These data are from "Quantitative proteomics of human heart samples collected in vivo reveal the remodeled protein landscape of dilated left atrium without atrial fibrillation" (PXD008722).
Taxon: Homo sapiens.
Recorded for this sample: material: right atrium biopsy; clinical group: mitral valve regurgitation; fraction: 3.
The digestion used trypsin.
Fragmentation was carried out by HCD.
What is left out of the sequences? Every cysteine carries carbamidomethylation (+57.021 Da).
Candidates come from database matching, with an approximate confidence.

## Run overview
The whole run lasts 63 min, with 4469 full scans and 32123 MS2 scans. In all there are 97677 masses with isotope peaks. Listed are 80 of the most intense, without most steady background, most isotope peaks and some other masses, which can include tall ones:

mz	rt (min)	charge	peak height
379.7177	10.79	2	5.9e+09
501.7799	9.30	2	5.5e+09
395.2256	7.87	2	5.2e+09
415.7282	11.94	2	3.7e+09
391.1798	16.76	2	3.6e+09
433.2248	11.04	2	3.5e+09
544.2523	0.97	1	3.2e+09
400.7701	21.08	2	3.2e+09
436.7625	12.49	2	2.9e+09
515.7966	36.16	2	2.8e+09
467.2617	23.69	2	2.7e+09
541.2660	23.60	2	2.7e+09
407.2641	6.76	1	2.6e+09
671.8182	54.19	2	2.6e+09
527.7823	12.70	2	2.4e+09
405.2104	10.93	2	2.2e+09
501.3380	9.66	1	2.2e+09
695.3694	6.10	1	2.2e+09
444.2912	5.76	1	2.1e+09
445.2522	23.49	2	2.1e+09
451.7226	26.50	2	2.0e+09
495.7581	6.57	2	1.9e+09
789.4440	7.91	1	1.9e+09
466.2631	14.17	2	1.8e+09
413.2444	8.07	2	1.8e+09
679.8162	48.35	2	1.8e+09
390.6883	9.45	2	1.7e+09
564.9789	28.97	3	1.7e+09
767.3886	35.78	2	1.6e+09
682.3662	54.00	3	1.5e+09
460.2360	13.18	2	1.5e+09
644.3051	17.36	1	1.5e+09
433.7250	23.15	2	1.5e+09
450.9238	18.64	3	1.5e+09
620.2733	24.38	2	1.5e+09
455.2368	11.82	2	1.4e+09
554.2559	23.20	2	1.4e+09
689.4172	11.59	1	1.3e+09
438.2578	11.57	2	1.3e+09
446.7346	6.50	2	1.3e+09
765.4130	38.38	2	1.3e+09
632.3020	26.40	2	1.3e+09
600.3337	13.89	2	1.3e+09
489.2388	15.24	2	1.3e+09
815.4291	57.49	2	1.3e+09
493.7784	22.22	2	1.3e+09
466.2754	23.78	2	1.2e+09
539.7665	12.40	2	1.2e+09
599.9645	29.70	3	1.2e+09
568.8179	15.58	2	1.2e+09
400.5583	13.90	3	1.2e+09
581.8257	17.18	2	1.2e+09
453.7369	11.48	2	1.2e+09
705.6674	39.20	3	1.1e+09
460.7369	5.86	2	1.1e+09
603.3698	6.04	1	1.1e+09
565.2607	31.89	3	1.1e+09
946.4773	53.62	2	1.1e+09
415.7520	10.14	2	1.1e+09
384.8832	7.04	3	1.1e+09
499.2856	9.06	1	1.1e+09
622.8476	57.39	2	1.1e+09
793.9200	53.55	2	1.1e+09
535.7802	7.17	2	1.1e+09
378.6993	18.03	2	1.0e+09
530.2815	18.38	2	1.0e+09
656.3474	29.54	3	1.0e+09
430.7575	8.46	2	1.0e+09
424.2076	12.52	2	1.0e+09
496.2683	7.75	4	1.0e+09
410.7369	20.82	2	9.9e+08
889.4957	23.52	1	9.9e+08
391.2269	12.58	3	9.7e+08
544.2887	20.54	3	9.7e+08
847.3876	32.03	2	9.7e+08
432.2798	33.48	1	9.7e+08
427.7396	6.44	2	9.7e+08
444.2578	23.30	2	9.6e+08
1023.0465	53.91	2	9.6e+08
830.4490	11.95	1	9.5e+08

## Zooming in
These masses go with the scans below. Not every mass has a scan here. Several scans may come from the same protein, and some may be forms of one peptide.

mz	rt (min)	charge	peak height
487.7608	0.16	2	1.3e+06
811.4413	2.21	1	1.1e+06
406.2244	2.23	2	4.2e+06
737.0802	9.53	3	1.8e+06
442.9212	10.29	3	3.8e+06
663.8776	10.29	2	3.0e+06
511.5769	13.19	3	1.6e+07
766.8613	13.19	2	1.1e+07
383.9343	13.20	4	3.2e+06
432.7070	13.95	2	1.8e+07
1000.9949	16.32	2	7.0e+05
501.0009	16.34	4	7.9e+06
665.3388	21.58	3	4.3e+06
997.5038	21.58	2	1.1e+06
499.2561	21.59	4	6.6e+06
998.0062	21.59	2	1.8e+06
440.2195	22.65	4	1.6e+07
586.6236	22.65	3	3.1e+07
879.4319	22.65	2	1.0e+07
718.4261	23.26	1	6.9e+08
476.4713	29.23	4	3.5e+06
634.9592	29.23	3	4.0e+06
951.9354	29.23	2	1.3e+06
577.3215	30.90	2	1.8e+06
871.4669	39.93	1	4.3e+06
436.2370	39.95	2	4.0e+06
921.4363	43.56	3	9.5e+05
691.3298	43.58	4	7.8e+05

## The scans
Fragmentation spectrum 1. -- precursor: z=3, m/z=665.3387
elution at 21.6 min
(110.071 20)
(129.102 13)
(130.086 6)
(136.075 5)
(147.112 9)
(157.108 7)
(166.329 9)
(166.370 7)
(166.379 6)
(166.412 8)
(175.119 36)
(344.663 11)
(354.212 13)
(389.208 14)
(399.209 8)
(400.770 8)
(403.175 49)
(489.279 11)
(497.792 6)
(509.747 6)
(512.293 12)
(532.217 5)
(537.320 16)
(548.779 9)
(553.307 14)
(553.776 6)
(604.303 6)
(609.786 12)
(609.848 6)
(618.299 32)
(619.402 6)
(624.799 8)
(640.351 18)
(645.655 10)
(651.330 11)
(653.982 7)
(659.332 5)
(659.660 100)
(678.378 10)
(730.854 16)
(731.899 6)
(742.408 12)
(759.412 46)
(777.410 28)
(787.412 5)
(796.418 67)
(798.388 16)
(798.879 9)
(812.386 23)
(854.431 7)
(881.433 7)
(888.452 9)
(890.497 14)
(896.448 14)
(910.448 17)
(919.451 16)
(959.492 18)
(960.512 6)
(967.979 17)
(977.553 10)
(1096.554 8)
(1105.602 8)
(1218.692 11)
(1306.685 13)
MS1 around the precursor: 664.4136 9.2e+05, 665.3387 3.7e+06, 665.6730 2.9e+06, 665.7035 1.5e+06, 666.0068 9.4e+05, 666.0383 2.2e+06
Peak assignments:
175.12 → y1 +R
759.41 → y6
888.45 → y7 +E
959.49 → y8 +A
1096.55 → y9 +H
548.78 → y9^2
1306.69 → y11 +PI
731.90 → y12^2 +R
796.42 → y13^2 +E
919.45 → y15^2 +MD
403.18 → b3 +RMD
532.22 → b4 +E
344.66 → b5^2 +R
553.78 → b9^2
618.30 → b10^2 +E
730.85 → b12^2 +PQ
812.39 → b13^2 +Y
910.45 → b15^2 +PV
157.11 → y1-H2O
354.21 → y3-NH3
787.41 → y13-H2O^2
881.43 → b7-NH3
509.75 → b8-NH3^2
609.79 → b10-NH3^2
659.33 → parent-H2O^3
659.66 → parent-NH3^3
110.07 → imm. H
136.08 → imm. Y
Sequence: RMDERPIHAEPQYPVR, probability 99%
From: Cadherin-2 (CDH2, P19022)
Probably mixed in: HRLVLTQEQLHQLHSR [z=3] - y3 399.21, y4 512.29, b5 619.40, y5 640.35, y6 777.41, y7 890.50, b8 977.55, b9 1105.60, b10 1218.69

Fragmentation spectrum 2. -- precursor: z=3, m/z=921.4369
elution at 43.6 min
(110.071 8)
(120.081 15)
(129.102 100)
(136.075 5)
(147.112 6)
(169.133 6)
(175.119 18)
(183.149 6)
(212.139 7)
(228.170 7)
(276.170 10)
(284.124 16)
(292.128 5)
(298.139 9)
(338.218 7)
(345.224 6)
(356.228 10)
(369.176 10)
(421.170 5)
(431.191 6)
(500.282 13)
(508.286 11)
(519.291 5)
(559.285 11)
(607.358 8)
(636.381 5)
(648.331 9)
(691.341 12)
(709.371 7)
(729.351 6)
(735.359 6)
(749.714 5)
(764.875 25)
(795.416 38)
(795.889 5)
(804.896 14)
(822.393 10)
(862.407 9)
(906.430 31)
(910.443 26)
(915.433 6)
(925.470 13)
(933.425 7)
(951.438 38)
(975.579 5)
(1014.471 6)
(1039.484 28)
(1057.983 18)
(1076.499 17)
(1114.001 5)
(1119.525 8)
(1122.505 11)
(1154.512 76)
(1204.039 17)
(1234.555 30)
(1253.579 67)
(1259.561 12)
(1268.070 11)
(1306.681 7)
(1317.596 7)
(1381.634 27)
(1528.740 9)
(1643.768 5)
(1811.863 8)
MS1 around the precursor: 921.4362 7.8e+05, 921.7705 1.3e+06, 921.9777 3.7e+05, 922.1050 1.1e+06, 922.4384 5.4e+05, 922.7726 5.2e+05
Peak assignments:
175.12 → y1 +R
345.22 → y3 +AV
508.29 → y4 +Y
607.36 → y5 +V
795.42 → y7 +GM
910.44 → y8 +D
1039.48 → y9 +E
1154.51 → y10 +D
1253.58 → y11 +V
691.34 → y12^2 +K
1528.74 → y13 +F
764.88 → y13^2
1643.77 → y14 +D
1811.86 → y16 +PA
906.43 → y16^2
1014.47 → y18^2 +SE
1057.98 → y19^2 +S
1122.51 → y20^2 +E
1204.04 → y21^2 +Y
1268.07 → y22^2 +Q
1317.60 → y23^2 +V
228.17 → b2 +KV
356.23 → b3 +Q
519.29 → b4 +Y
648.33 → b5 +E
735.36 → b6 +S
822.39 → b7 +S
951.44 → b8 +E
1119.53 → b10 +PA
1234.56 → b11 +D
1381.63 → b12 +F
804.90 → b14^2 +KV
862.41 → b15^2 +D
1114.00 → y20-NH3^2
1259.56 → y22-NH3^2
338.22 → b3-H2O
933.43 → b8-H2O
795.89 → b14-H2O^2
915.43 → parent-H2O^3
276.17 → int. FK
284.12 → int. PAD
292.13 → int. QY
298.14 → int. EPA
421.17 → int. QYE
431.19 → int. PADF
559.29 → int. PADFK
120.08 → imm. F
136.08 → imm. Y
Sequence: KVQYESSEPADFKVDEDGMVYAVR, probability 99%
From: Cadherin-2 (CDH2, P19022)

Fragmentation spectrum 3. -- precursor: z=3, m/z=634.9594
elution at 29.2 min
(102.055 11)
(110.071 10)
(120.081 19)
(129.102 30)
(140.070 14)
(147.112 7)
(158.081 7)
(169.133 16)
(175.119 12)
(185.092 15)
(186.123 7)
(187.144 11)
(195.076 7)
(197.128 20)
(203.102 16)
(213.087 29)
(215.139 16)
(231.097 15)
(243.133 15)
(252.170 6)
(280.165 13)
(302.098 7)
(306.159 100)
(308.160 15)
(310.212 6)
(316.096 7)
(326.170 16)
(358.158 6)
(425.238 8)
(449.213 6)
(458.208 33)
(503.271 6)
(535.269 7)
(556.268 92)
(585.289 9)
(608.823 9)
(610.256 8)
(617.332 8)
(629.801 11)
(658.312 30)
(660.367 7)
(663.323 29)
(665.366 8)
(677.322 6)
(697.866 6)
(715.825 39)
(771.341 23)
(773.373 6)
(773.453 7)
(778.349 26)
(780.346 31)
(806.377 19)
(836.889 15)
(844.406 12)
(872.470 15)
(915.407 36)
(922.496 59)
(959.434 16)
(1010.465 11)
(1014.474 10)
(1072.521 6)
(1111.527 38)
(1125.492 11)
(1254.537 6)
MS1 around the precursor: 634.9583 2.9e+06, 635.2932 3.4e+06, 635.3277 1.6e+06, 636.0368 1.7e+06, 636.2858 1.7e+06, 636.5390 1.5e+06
Peak assignments:
175.12 → y1 +R
306.16 → y2 +M
663.32 → y6
778.35 → y7 +D
915.41 → y8 +H
458.21 → y8^2
1014.47 → y9 +V
1111.53 → y10 +P
556.27 → y10^2
629.80 → y11^2 +F
658.31 → y12^2 +G
715.83 → y13^2 +D
780.35 → y14^2 +E
836.89 → y15^2 +L
231.10 → b2 +ET
771.34 → y14-H2O^2
213.09 → b2-H2O
326.17 → b3-H2O
102.06 → a1
203.10 → a2
169.13 → int. PV-CO
186.12 → int. GK
187.14 → int. TL-CO
197.13 → int. PV
215.14 → int. TL
243.13 → int. LE
302.10 → int. EDG
358.16 → int. LED
449.21 → int. PVHD
110.07 → imm. H
120.08 → imm. F
Sequence: ETLEDGFPVHDGKGDMR, probability 99%
From: Heme oxygenase 2 (HMOX2, P30519)

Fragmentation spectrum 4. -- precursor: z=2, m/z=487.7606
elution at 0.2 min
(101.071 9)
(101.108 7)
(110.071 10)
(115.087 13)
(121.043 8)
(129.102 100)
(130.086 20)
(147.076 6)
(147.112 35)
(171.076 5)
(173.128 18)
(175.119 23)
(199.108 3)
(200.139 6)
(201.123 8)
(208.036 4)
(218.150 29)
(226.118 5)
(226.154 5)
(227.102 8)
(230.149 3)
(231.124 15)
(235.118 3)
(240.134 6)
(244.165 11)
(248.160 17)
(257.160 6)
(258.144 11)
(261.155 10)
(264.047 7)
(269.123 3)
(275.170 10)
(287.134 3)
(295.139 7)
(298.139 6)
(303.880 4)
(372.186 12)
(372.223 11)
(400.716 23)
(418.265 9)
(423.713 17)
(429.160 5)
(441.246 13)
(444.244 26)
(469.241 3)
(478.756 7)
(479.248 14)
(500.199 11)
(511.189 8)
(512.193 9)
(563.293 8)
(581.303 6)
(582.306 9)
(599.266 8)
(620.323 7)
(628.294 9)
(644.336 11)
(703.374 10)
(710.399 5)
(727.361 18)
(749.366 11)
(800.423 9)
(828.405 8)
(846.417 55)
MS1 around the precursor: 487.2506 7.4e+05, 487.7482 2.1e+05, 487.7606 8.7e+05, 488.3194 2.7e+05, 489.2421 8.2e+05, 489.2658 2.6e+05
Peak assignments:
147.11 → y1 +K
248.16 → y2 +T
418.27 → y4 +AV
620.32 → y6 +SN[Deamidated]
749.37 → y7 +E
846.42 → y8 +P
423.71 → y8^2
226.15 → b2 +KP
628.29 → b6
727.36 → b7 +V
828.41 → b8 +T
129.10 → y1-H2O
130.09 → y1-NH3
230.15 → y2-H2O
201.12 → y4-NH3^2
258.14 → y5-H2O^2
101.11 → a1
478.76 → parent-H2O^2
479.25 → parent-NH3^2
429.16 → int. PESN[Deamidated]
500.20 → int. PESN[Deamidated]A
599.27 → int. PESN[Deamidated]AV
Sequence: KPESN[Deamidated]AVTK, probability 98%
From: Microtubule-associated protein 4 (MAP4, P27816)

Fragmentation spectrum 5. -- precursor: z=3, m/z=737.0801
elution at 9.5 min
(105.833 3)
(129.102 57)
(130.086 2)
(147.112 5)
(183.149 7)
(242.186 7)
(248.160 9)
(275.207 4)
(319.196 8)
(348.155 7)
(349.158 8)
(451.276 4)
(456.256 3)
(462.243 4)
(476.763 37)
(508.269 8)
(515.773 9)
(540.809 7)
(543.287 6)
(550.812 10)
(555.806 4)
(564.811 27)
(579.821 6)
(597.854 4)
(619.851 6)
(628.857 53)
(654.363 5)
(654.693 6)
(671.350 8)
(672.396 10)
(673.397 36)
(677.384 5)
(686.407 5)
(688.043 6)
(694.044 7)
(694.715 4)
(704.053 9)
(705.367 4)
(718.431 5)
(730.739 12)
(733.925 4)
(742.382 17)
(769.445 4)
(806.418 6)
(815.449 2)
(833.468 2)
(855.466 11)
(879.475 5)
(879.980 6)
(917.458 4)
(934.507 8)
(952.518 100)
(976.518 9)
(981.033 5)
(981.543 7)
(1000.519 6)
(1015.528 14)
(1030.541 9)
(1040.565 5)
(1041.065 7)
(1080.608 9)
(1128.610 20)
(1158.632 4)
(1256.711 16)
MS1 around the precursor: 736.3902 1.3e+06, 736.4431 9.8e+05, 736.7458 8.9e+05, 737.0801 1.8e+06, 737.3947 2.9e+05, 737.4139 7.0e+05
Peak assignments: no assignments
Sequence: no confident match

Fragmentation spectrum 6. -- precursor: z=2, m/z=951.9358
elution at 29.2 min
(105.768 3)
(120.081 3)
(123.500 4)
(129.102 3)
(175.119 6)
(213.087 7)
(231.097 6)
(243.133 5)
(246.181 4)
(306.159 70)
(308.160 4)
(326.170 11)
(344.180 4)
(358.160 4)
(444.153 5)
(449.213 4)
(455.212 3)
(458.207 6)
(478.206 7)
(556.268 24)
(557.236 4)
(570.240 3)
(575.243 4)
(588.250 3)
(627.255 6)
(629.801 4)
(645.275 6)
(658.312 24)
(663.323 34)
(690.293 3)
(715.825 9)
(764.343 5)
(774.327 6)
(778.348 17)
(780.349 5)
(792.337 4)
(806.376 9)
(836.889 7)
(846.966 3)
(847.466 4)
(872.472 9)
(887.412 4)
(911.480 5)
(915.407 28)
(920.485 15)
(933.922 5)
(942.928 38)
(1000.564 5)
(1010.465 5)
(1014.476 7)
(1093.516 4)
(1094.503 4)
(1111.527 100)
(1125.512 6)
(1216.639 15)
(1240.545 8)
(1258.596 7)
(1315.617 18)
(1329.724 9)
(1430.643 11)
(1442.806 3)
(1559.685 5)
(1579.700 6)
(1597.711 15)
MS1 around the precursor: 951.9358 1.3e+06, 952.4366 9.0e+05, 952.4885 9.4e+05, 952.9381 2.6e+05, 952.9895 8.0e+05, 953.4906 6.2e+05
Same neutral mass as scan 3, at another charge and at about the same time. The peaks in common include scan 3's y9, y10, y10^2, y11^2, y12^2, y13^2, y14^2 and y15^2.
Peak assignments:
175.12 → y1 +R
306.16 → y2 +M
478.21 → y4 +GD
663.32 → y6 +GK
778.35 → y7 +D
915.41 → y8 +H
458.21 → y8^2
1014.48 → y9 +V
1111.53 → y10 +P
556.27 → y10^2
1258.60 → y11 +F
629.80 → y11^2
1315.62 → y12 +G
658.31 → y12^2
1430.64 → y13 +D
715.83 → y13^2
1559.69 → y14 +E
780.35 → y14^2
836.89 → y15^2 +L
887.41 → y16^2 +T
231.10 → b2 +ET
344.18 → b3 +L
588.25 → b5 +ED
645.28 → b6 +G
792.34 → b7 +F
1125.51 → b10 +PVH
1240.55 → b11 +D
1597.71 → b15
1093.52 → y10-H2O
1094.50 → y10-NH3
213.09 → b2-H2O
326.17 → b3-H2O
455.21 → b4-H2O
570.24 → b5-H2O
627.26 → b6-H2O
774.33 → b7-H2O
1579.70 → b15-H2O
764.34 → a7
942.93 → parent-H2O^2
243.13 → int. LE
358.16 → int. LED
449.21 → int. PVHD
120.08 → imm. F
Sequence: ETLEDGFPVHDGKGDMR, probability 99%
From: Heme oxygenase 2 (HMOX2, P30519)
Probably mixed in: EGM[Oxidation]QLISEKPETEAVVK [z=2] - y2 246.18, y8 872.47, y9 1000.56, y11 1216.64, y12 1329.72, y13 1442.81

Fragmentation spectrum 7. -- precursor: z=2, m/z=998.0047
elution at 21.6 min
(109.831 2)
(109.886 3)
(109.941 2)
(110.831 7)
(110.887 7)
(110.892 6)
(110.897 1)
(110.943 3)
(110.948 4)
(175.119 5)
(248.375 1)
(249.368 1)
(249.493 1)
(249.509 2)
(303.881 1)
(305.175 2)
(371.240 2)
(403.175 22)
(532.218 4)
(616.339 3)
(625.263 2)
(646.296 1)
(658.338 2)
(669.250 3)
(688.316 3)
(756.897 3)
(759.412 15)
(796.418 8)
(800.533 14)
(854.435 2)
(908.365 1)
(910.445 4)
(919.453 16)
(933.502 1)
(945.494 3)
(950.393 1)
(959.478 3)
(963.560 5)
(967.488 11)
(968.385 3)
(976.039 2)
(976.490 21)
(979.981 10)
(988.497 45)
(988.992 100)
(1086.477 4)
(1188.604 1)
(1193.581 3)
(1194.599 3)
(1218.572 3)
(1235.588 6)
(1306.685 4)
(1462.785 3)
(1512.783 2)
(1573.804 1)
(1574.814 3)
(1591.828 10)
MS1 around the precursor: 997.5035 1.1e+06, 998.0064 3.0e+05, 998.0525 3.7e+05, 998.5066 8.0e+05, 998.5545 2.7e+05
Peak assignments:
175.12 → y1 +R
371.24 → y3 +PV
759.41 → y6 +PQY
1306.69 → y11
1462.79 → y12 +R
1591.83 → y13 +E
796.42 → y13^2
919.45 → y15^2 +MD
403.18 → b3 +RMD
532.22 → b4 +E
688.32 → b5 +R
1235.59 → b10
910.45 → b15^2
1573.80 → y13-H2O
1574.81 → y13-NH3
1218.57 → b10-NH3
988.50 → parent-H2O^2
988.99 → parent-NH3^2
Sequence: RMDERPIHAEPQYPVR with an M+1 precursor, probability 99%
From: Cadherin-2 (CDH2, P19022)

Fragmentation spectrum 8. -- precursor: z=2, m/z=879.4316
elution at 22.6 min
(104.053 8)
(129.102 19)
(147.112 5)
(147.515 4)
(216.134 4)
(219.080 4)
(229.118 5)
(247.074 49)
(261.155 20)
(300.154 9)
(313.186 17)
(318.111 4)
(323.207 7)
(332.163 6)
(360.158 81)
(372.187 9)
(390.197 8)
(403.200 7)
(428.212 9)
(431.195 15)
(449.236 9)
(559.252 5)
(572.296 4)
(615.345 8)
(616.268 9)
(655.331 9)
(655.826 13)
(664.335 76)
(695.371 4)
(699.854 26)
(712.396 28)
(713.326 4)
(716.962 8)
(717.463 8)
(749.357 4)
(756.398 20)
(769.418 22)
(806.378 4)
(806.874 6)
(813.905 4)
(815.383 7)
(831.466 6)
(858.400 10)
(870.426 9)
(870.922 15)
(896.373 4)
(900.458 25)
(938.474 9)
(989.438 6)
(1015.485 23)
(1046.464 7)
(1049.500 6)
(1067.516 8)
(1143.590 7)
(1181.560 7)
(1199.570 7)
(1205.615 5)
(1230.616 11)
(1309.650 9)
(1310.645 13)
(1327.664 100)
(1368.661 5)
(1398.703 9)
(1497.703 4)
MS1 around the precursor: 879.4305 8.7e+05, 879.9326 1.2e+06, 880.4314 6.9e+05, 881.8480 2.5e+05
Peak assignments:
147.11 → y1 +K
261.16 → y2 +N
390.20 → y3 +E
615.35 → y5 +PK
712.40 → y6 +P
769.42 → y7 +G
900.46 → y8 +M
1015.49 → y9 +D
1143.59 → y10 +K
572.30 → y10^2
1230.62 → y11 +S
1327.66 → y12 +P
664.34 → y12^2
1398.70 → y13 +A
699.85 → y13^2
756.40 → y14^2 +L
813.91 → y15^2 +D
247.07 → b2 +MD
360.16 → b3 +L
431.20 → b4 +A
858.40 → b8
989.44 → b9 +M
1046.46 → b10 +G
1368.66 → b13 +PPK
1497.70 → b14 +E
749.36 → b14^2
806.38 → b15^2 +N
129.10 → y1-H2O
372.19 → y3-H2O
695.37 → y6-NH3
1309.65 → y12-H2O
1310.65 → y12-NH3
655.33 → y12-H2O^2
655.83 → y12-NH3^2
219.08 → a2
332.16 → a3
403.20 → a4
870.43 → parent-H2O^2
870.92 → parent-NH3^2
216.13 → int. SK
229.12 → int. DL
300.15 → int. DLA
313.19 → int. PSK
323.21 → int. PPK
428.21 → int. PSKD
559.25 → int. PSKDM
104.05 → imm. M
806.87 → b15^2 iso1
Sequence: MDLAPSKDMGPPKENK, probability 99%
From: Microtubule-associated protein 4 (MAP4, P27816)

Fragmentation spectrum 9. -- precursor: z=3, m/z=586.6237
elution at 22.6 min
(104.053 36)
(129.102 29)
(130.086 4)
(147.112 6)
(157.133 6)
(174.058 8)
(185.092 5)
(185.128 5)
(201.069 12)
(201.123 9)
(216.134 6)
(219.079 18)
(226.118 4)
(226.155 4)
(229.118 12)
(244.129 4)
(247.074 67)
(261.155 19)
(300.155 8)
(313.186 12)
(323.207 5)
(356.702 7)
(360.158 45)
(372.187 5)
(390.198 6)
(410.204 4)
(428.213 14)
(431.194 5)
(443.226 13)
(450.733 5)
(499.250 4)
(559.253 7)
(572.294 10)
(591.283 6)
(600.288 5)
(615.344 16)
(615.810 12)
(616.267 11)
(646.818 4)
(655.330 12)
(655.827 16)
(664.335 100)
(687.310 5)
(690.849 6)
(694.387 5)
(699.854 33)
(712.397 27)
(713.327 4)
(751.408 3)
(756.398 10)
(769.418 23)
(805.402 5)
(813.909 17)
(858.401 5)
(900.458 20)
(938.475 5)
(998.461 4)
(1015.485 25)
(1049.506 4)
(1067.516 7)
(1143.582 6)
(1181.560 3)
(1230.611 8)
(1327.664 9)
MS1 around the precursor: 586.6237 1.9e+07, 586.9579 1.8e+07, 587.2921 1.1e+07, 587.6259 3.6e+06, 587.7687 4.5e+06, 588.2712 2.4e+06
Same neutral mass as scan 8, at another charge and at about the same time. The peaks in common include scan 8's y10, y10^2, y11, y12, y12^2, y13^2, y14^2 and y15^2.
Peak assignments:
147.11 → y1 +K
261.16 → y2 +N
390.20 → y3 +E
615.34 → y5 +PK
712.40 → y6 +P
356.70 → y6^2
769.42 → y7 +G
900.46 → y8 +M
450.73 → y8^2
1015.49 → y9 +D
1143.58 → y10 +K
572.29 → y10^2
1230.61 → y11 +S
615.81 → y11^2
1327.66 → y12 +P
664.34 → y12^2
699.85 → y13^2 +A
756.40 → y14^2 +L
813.91 → y15^2 +D
247.07 → b2 +MD
360.16 → b3 +L
431.19 → b4 +A
372.19 → b7^2 +PSK
858.40 → b8 +D
129.10 → y1-H2O
130.09 → y1-NH3
244.13 → y2-NH3
694.39 → y6-H2O
751.41 → y7-H2O
998.46 → y9-NH3
655.33 → y12-H2O^2
655.83 → y12-NH3^2
690.85 → y13-H2O^2
805.40 → y15-NH3^2
219.08 → a2
157.13 → int. LA-CO
185.09 → int. PS
185.13 → int. LA
201.12 → int. DL-CO
216.13 → int. SK
226.16 → int. PK
229.12 → int. DL
300.16 → int. DLA
313.19 → int. PSK
323.21 → int. PPK
428.21 → int. PSKD
559.25 → int. PSKDM
104.05 → imm. M
Sequence: MDLAPSKDMGPPKENK, probability 99%
From: Microtubule-associated protein 4 (MAP4, P27816)

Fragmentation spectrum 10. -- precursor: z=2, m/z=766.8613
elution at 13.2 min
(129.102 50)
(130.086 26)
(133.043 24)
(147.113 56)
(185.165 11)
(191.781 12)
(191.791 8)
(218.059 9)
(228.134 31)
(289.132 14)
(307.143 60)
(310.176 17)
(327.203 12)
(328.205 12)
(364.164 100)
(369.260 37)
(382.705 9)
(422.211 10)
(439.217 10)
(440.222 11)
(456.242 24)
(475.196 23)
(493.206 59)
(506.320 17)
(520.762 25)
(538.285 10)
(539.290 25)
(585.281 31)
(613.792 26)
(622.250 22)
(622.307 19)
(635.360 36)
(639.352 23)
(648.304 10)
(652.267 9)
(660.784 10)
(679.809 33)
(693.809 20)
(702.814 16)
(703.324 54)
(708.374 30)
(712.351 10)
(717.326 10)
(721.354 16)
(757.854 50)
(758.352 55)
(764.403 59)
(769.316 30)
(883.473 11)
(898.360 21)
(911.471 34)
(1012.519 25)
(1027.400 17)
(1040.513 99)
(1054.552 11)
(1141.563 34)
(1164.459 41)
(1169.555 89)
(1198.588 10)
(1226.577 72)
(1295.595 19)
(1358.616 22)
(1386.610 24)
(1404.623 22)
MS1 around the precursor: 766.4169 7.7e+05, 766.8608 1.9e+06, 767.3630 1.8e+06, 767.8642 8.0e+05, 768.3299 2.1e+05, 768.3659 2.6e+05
Peak assignments:
147.11 → y1 +K
307.14 → y2 +C
364.16 → y3 +G
493.21 → y4 +E
622.25 → y5 +E
769.32 → y6 +F
898.36 → y7 +E
1027.40 → y8 +E
1164.46 → y9 +H
660.78 → y10^2 +R
717.33 → y11^2 +L
369.26 → b3 +VLR
506.32 → b4 +H
635.36 → b5 +E
764.40 → b6 +E
382.71 → b6^2
911.47 → b7 +F
456.24 → b7^2
1040.51 → b8 +E
520.76 → b8^2
1169.56 → b9 +E
585.28 → b9^2
1226.58 → b10 +G
613.79 → b10^2
1386.61 → b11 +C
693.81 → b11^2
129.10 → y1-H2O
130.09 → y1-NH3
289.13 → y2-H2O
475.20 → y4-H2O
652.27 → y10-NH3^2
185.17 → a2
883.47 → a7
1012.52 → a8
1141.56 → a9
1198.59 → a10
1358.62 → a11
757.85 → parent-H2O^2
758.35 → parent-NH3^2
218.06 → int. GC
133.04 → imm. C(cam)
Sequence: VLRHEEFEEGCK, probability 99%
From: Isoform 2 of Glyoxalase domain-containing protein 4 (GLOD4, Q9HC38-2) (or a close relative)

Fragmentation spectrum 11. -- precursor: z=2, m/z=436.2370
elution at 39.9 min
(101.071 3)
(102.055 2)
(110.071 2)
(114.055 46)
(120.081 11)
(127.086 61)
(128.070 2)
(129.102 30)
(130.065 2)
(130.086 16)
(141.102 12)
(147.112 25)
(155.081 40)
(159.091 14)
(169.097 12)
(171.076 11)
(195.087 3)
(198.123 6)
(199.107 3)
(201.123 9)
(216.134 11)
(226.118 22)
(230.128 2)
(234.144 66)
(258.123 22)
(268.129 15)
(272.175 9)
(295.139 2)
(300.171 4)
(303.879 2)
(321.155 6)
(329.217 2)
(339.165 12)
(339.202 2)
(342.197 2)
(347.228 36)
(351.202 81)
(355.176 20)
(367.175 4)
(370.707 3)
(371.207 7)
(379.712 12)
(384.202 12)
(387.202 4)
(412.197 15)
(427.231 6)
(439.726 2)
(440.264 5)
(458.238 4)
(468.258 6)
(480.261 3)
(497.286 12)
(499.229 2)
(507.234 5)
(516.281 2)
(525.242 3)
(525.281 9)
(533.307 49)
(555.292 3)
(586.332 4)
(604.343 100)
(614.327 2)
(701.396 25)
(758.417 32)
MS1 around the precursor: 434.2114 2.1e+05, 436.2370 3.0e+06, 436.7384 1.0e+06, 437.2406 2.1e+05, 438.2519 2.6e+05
Peak assignments:
147.11 → y1 +K
234.14 → y2 +S
347.23 → y3 +I
533.31 → y4 +W
604.34 → y5 +A
701.40 → y6 +P
351.20 → y6^2
758.42 → y7 +G
379.71 → y7^2
114.06 → b1 +[Acetyl]-A
171.08 → b2 +G
268.13 → b3 +P
339.17 → b4 +A
525.24 → b5 +W
129.10 → y1-H2O
130.09 → y1-NH3
216.13 → y2-H2O
329.22 → y3-H2O
516.28 → y4-NH3
586.33 → y5-H2O
342.20 → y6-H2O^2
370.71 → y7-H2O^2
321.16 → b4-H2O
507.23 → b5-H2O
427.23 → parent-H2O^2
127.09 → int. GP-CO
141.10 → int. PA-CO
155.08 → int. GP
169.10 → int. PA
201.12 → int. IS
226.12 → int. GPA
230.13 → int. AW-CO
258.12 → int. AW
272.18 → int. WI-CO
300.17 → int. WI
355.18 → int. PAW
371.21 → int. AWI
387.20 → int. WIS
412.20 → int. GPAW
458.24 → int. AWIS
468.26 → int. PAWI
555.29 → int. PAWIS
159.09 → imm. W
Sequence: [Acetyl]-AGPAWISK, probability 99%
From: Isocitrate dehydrogenase [NAD] subunit alpha, mitochondrial (IDH3A, P50213)

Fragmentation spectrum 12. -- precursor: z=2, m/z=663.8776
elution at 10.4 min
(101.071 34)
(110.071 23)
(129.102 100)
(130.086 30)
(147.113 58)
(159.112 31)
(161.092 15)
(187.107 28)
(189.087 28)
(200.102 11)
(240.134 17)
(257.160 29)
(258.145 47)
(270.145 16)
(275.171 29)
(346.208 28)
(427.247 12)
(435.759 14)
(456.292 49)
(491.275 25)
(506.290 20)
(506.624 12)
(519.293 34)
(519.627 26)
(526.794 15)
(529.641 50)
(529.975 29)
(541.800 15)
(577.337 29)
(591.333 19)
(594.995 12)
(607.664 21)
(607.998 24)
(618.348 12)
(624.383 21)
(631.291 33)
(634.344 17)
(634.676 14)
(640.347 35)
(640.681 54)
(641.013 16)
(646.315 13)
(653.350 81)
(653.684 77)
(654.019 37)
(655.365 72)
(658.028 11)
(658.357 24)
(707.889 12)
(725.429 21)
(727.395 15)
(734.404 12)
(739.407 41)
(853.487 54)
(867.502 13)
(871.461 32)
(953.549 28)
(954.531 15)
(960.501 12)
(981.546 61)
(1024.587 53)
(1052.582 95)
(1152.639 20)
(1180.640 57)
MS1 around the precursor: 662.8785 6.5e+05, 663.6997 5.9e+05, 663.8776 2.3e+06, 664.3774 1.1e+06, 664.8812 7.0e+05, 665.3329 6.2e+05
Peak assignments:
147.11 → y1 +K
275.17 → y2 +Q
346.21 → y3 +A
871.46 → y8
187.11 → b2 +SV
456.29 → b4 +IR
624.38 → b6 +PA
725.43 → b7 +T
853.49 → b8 +Q
427.25 → b8^2
981.55 → b9 +Q
491.28 → b9^2
1052.58 → b10 +A
526.79 → b10^2
1180.64 → b11 +Q
129.10 → y1-H2O
130.09 → y1-NH3
257.16 → y2-H2O
258.15 → y2-NH3
159.11 → a2
953.55 → a9
1024.59 → a10
1152.64 → a11
655.37 → parent-NH3^2
270.15 → int. PAT
101.07 → imm. Q
Sequence: SVIRPATQQAQK, probability 99%
From: Isoform Beta of cGMP-dependent protein kinase 1 (PRKG1, Q13976-2)

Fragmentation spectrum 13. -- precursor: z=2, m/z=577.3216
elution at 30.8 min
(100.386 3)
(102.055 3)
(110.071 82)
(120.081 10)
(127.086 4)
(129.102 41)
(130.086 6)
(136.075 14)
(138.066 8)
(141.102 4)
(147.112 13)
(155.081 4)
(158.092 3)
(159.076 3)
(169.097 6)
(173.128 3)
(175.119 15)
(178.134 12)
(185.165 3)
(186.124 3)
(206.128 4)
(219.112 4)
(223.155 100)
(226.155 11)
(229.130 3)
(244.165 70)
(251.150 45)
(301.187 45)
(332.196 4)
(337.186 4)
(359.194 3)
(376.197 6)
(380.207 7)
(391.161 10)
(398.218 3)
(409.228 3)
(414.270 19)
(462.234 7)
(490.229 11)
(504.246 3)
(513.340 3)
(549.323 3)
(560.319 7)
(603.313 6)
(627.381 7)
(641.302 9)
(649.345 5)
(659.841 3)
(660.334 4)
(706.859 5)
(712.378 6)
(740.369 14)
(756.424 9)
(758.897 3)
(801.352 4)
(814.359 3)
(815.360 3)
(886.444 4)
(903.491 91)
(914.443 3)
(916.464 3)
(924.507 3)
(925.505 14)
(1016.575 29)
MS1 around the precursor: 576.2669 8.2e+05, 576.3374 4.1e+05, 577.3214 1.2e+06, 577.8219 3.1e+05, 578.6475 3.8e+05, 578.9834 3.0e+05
Peak assignments:
147.11 → y1 +K
244.17 → y2 +P
301.19 → y3 +G
414.27 → y4 +I
513.34 → y5 +V
627.38 → y6 +N
756.42 → y7 +E
903.49 → y8 +F
1016.58 → y9 +I
251.15 → b2 +HI
398.22 → b3 +F
641.30 → b5 +EN
740.37 → b6 +V
129.10 → y1-H2O
130.09 → y1-NH3
226.16 → y2-H2O
380.21 → b3-H2O
223.16 → a2
712.38 → a6
127.09 → int. GP-CO
155.08 → int. GP
391.16 → int. FEN
490.23 → int. FENV
504.25 → int. IFEN
102.06 → imm. E
110.07 → imm. H
120.08 → imm. F
Sequence: HIFENVIGPK, probability 99%
From: Multidrug resistance-associated protein 1 (ABCC1, P33527)

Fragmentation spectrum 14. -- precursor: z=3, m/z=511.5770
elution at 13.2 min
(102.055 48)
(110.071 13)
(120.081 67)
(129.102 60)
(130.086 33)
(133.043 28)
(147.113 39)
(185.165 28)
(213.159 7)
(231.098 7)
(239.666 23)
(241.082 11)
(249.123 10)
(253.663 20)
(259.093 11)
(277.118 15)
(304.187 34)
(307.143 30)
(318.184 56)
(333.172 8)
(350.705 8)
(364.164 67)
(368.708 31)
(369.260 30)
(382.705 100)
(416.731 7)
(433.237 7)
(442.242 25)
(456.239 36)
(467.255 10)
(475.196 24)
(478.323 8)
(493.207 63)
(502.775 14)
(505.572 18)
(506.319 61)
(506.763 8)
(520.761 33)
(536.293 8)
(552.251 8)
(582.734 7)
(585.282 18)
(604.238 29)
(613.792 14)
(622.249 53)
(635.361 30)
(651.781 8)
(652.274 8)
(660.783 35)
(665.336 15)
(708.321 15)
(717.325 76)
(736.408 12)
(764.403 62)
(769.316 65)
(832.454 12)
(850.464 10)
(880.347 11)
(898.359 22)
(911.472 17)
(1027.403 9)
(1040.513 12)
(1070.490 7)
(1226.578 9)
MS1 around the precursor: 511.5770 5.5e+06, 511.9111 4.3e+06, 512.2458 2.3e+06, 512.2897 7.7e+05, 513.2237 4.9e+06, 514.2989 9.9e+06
Same neutral mass as scan 10, at another charge and at about the same time. Shared peaks include that scan's y3, y4, y5, y6, y7, y8, y10^2 and y11^2.
Peak assignments:
147.11 → y1 +K
307.14 → y2 +C
364.16 → y3 +G
493.21 → y4 +E
622.25 → y5 +E
769.32 → y6 +F
898.36 → y7 +E
1027.40 → y8 +E
582.73 → y9^2 +H
660.78 → y10^2 +R
717.33 → y11^2 +L
213.16 → b2 +VL
369.26 → b3 +R
506.32 → b4 +H
253.66 → b4^2
635.36 → b5 +E
318.18 → b5^2
764.40 → b6 +E
382.71 → b6^2
911.47 → b7 +F
456.24 → b7^2
1040.51 → b8 +E
520.76 → b8^2
585.28 → b9^2 +E
1226.58 → b10 +G
613.79 → b10^2
129.10 → y1-H2O
130.09 → y1-NH3
475.20 → y4-H2O
604.24 → y5-H2O
880.35 → y7-H2O
651.78 → y10-H2O^2
652.27 → y10-NH3^2
708.32 → y11-H2O^2
185.17 → a2
478.32 → a4
736.41 → a6
505.57 → parent-H2O^3
231.10 → int. EE-CO
241.08 → int. EE-H2O
249.12 → int. EF-CO
259.09 → int. EE
277.12 → int. EF
536.29 → int. LRHE
552.25 → int. RHEE
102.06 → imm. E
110.07 → imm. H
120.08 → imm. F
133.04 → imm. C(cam)
Sequence: VLRHEEFEEGCK, probability 99%
From: Isoform 2 of Glyoxalase domain-containing protein 4 (GLOD4, Q9HC38-2) (or a close relative)

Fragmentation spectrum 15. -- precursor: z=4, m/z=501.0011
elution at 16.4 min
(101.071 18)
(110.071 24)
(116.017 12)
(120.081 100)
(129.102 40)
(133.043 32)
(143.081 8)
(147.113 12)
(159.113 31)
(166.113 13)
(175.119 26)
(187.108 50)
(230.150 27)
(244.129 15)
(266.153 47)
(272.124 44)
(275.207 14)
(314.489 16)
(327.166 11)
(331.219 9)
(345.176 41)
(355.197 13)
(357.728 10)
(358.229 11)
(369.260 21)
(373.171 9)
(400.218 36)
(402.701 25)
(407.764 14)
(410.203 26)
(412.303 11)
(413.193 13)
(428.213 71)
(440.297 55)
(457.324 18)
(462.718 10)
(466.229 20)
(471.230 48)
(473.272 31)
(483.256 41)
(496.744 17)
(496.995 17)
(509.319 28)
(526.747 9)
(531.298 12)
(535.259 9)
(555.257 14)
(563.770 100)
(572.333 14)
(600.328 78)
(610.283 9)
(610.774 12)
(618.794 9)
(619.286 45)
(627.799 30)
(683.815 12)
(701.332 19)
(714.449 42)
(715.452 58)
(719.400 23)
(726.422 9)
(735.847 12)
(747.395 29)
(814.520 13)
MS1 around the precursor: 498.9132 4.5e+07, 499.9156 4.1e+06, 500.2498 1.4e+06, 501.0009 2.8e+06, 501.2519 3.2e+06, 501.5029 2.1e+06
Peak assignments:
175.12 → y1 +R
331.22 → y2 +R
166.11 → y2^2
531.30 → y4 +AE
266.15 → y4^2
402.70 → y7^2 +GTD
471.23 → y8^2 +H
314.49 → y8^3
535.26 → y9^2 +Q
563.77 → y10^2 +G
627.80 → y11^2 +Q
701.33 → y12^2 +F
369.26 → b3 +RLV
440.30 → b4 +A
600.33 → b5 +C
747.40 → b6 +F
735.85 → b13^2
462.72 → y8-NH3^2
526.75 → y9-NH3^2
555.26 → y10-NH3^2
412.30 → a4
572.33 → a5
719.40 → a6
496.74 → parent-NH3^4
101.07 → imm. Q
110.07 → imm. H
120.08 → imm. F
133.04 → imm. C(cam)
497.00 → parent-NH3^4 iso1
Sequence: RLVACFQGQHGTDAERR, probability 99%
From: Rho GTPase-activating protein 17 (ARHGAP17, Q68EM7)

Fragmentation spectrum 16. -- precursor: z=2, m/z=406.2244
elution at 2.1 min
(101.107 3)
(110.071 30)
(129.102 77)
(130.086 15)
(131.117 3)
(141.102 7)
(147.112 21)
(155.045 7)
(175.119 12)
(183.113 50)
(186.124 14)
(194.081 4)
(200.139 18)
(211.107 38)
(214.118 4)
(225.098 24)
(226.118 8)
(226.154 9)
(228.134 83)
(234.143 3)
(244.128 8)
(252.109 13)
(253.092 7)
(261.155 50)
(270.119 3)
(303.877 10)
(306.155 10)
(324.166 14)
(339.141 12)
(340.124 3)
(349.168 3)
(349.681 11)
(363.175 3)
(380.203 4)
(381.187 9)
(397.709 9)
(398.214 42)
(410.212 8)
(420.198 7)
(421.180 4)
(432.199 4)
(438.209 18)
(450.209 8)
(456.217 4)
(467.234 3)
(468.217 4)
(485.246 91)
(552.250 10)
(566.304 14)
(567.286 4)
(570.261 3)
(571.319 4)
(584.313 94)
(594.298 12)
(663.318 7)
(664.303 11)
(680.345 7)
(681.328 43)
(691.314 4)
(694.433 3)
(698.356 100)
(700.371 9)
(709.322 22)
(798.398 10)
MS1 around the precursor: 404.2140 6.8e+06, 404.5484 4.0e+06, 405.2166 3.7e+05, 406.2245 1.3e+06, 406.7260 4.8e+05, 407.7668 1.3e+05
Peak assignments:
147.11 → y1 +K
261.16 → y2 +N
398.21 → y3 +H
485.25 → y4 +S
584.31 → y5 +V
698.36 → y6 +N
349.68 → y6^2
228.13 → b2 +LN
129.10 → y1-H2O
130.09 → y1-NH3
244.13 → y2-NH3
380.20 → y3-H2O
381.19 → y3-NH3
467.23 → y4-H2O
468.22 → y4-NH3
566.30 → y5-H2O
567.29 → y5-NH3
680.35 → y6-H2O
681.33 → y6-NH3
211.11 → b2-NH3
324.17 → b6-H2O^2
200.14 → a2
397.71 → parent-NH3^2
186.12 → int. NV-CO
214.12 → int. NV
225.10 → int. SH
252.11 → int. HN
339.14 → int. SHN
438.21 → int. NVSH
101.11 → imm. K
110.07 → imm. H
Sequence: LNVSHNK, probability 99%
From: Leucine-rich repeat-containing protein 40 (LRRC40, Q9H9A6)

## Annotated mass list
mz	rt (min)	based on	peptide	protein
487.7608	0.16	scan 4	KPESN[Deamidated]AVTK	MAP4
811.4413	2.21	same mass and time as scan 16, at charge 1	LNVSHNK	LRRC40
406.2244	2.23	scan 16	LNVSHNK	LRRC40
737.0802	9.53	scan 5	no label	-
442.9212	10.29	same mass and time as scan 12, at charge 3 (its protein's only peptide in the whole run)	SVIRPATQQAQK	PRKG1 (rests on one peptide)
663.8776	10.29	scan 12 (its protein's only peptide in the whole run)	SVIRPATQQAQK	PRKG1 (rests on one peptide)
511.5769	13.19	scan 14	VLRHEEFEEGCK	GLOD4 (or a close relative)
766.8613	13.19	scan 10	VLRHEEFEEGCK	GLOD4 (or a close relative)
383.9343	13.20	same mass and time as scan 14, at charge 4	VLRHEEFEEGCK	GLOD4 (or a close relative)
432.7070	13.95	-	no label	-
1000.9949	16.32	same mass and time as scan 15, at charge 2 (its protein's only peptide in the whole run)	RLVACFQGQHGTDAERR	ARHGAP17 (rests on one peptide)
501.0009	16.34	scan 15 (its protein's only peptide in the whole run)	RLVACFQGQHGTDAERR	ARHGAP17 (rests on one peptide)
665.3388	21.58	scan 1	RMDERPIHAEPQYPVR	CDH2
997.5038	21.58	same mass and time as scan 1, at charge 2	RMDERPIHAEPQYPVR	CDH2
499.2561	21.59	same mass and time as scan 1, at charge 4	RMDERPIHAEPQYPVR	CDH2
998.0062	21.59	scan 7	RMDERPIHAEPQYPVR with an M+1 precursor	CDH2
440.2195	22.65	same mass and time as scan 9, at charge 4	MDLAPSKDMGPPKENK	MAP4
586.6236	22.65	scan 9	MDLAPSKDMGPPKENK	MAP4
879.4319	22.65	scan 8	MDLAPSKDMGPPKENK	MAP4
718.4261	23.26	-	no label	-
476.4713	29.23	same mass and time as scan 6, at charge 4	ETLEDGFPVHDGKGDMR	HMOX2
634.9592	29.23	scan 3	ETLEDGFPVHDGKGDMR	HMOX2
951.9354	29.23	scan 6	ETLEDGFPVHDGKGDMR	HMOX2
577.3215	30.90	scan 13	HIFENVIGPK	ABCC1
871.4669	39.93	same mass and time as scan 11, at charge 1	[Acetyl]-AGPAWISK	IDH3A
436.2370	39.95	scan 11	[Acetyl]-AGPAWISK	IDH3A
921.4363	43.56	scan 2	KVQYESSEPADFKVDEDGMVYAVR	CDH2
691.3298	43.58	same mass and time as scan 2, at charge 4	KVQYESSEPADFKVDEDGMVYAVR	CDH2

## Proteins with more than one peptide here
- Scans 1, 2 and 7: 2 peptides of Cadherin-2 (CDH2, P19022). These scans cover residues 68-91 and 808-823 of its 906 residues.
- Scans 4, 8 and 9: 2 peptides of Microtubule-associated protein 4 (MAP4, P27816). These scans cover residues 362-377 and 968-976 of its 1152 residues.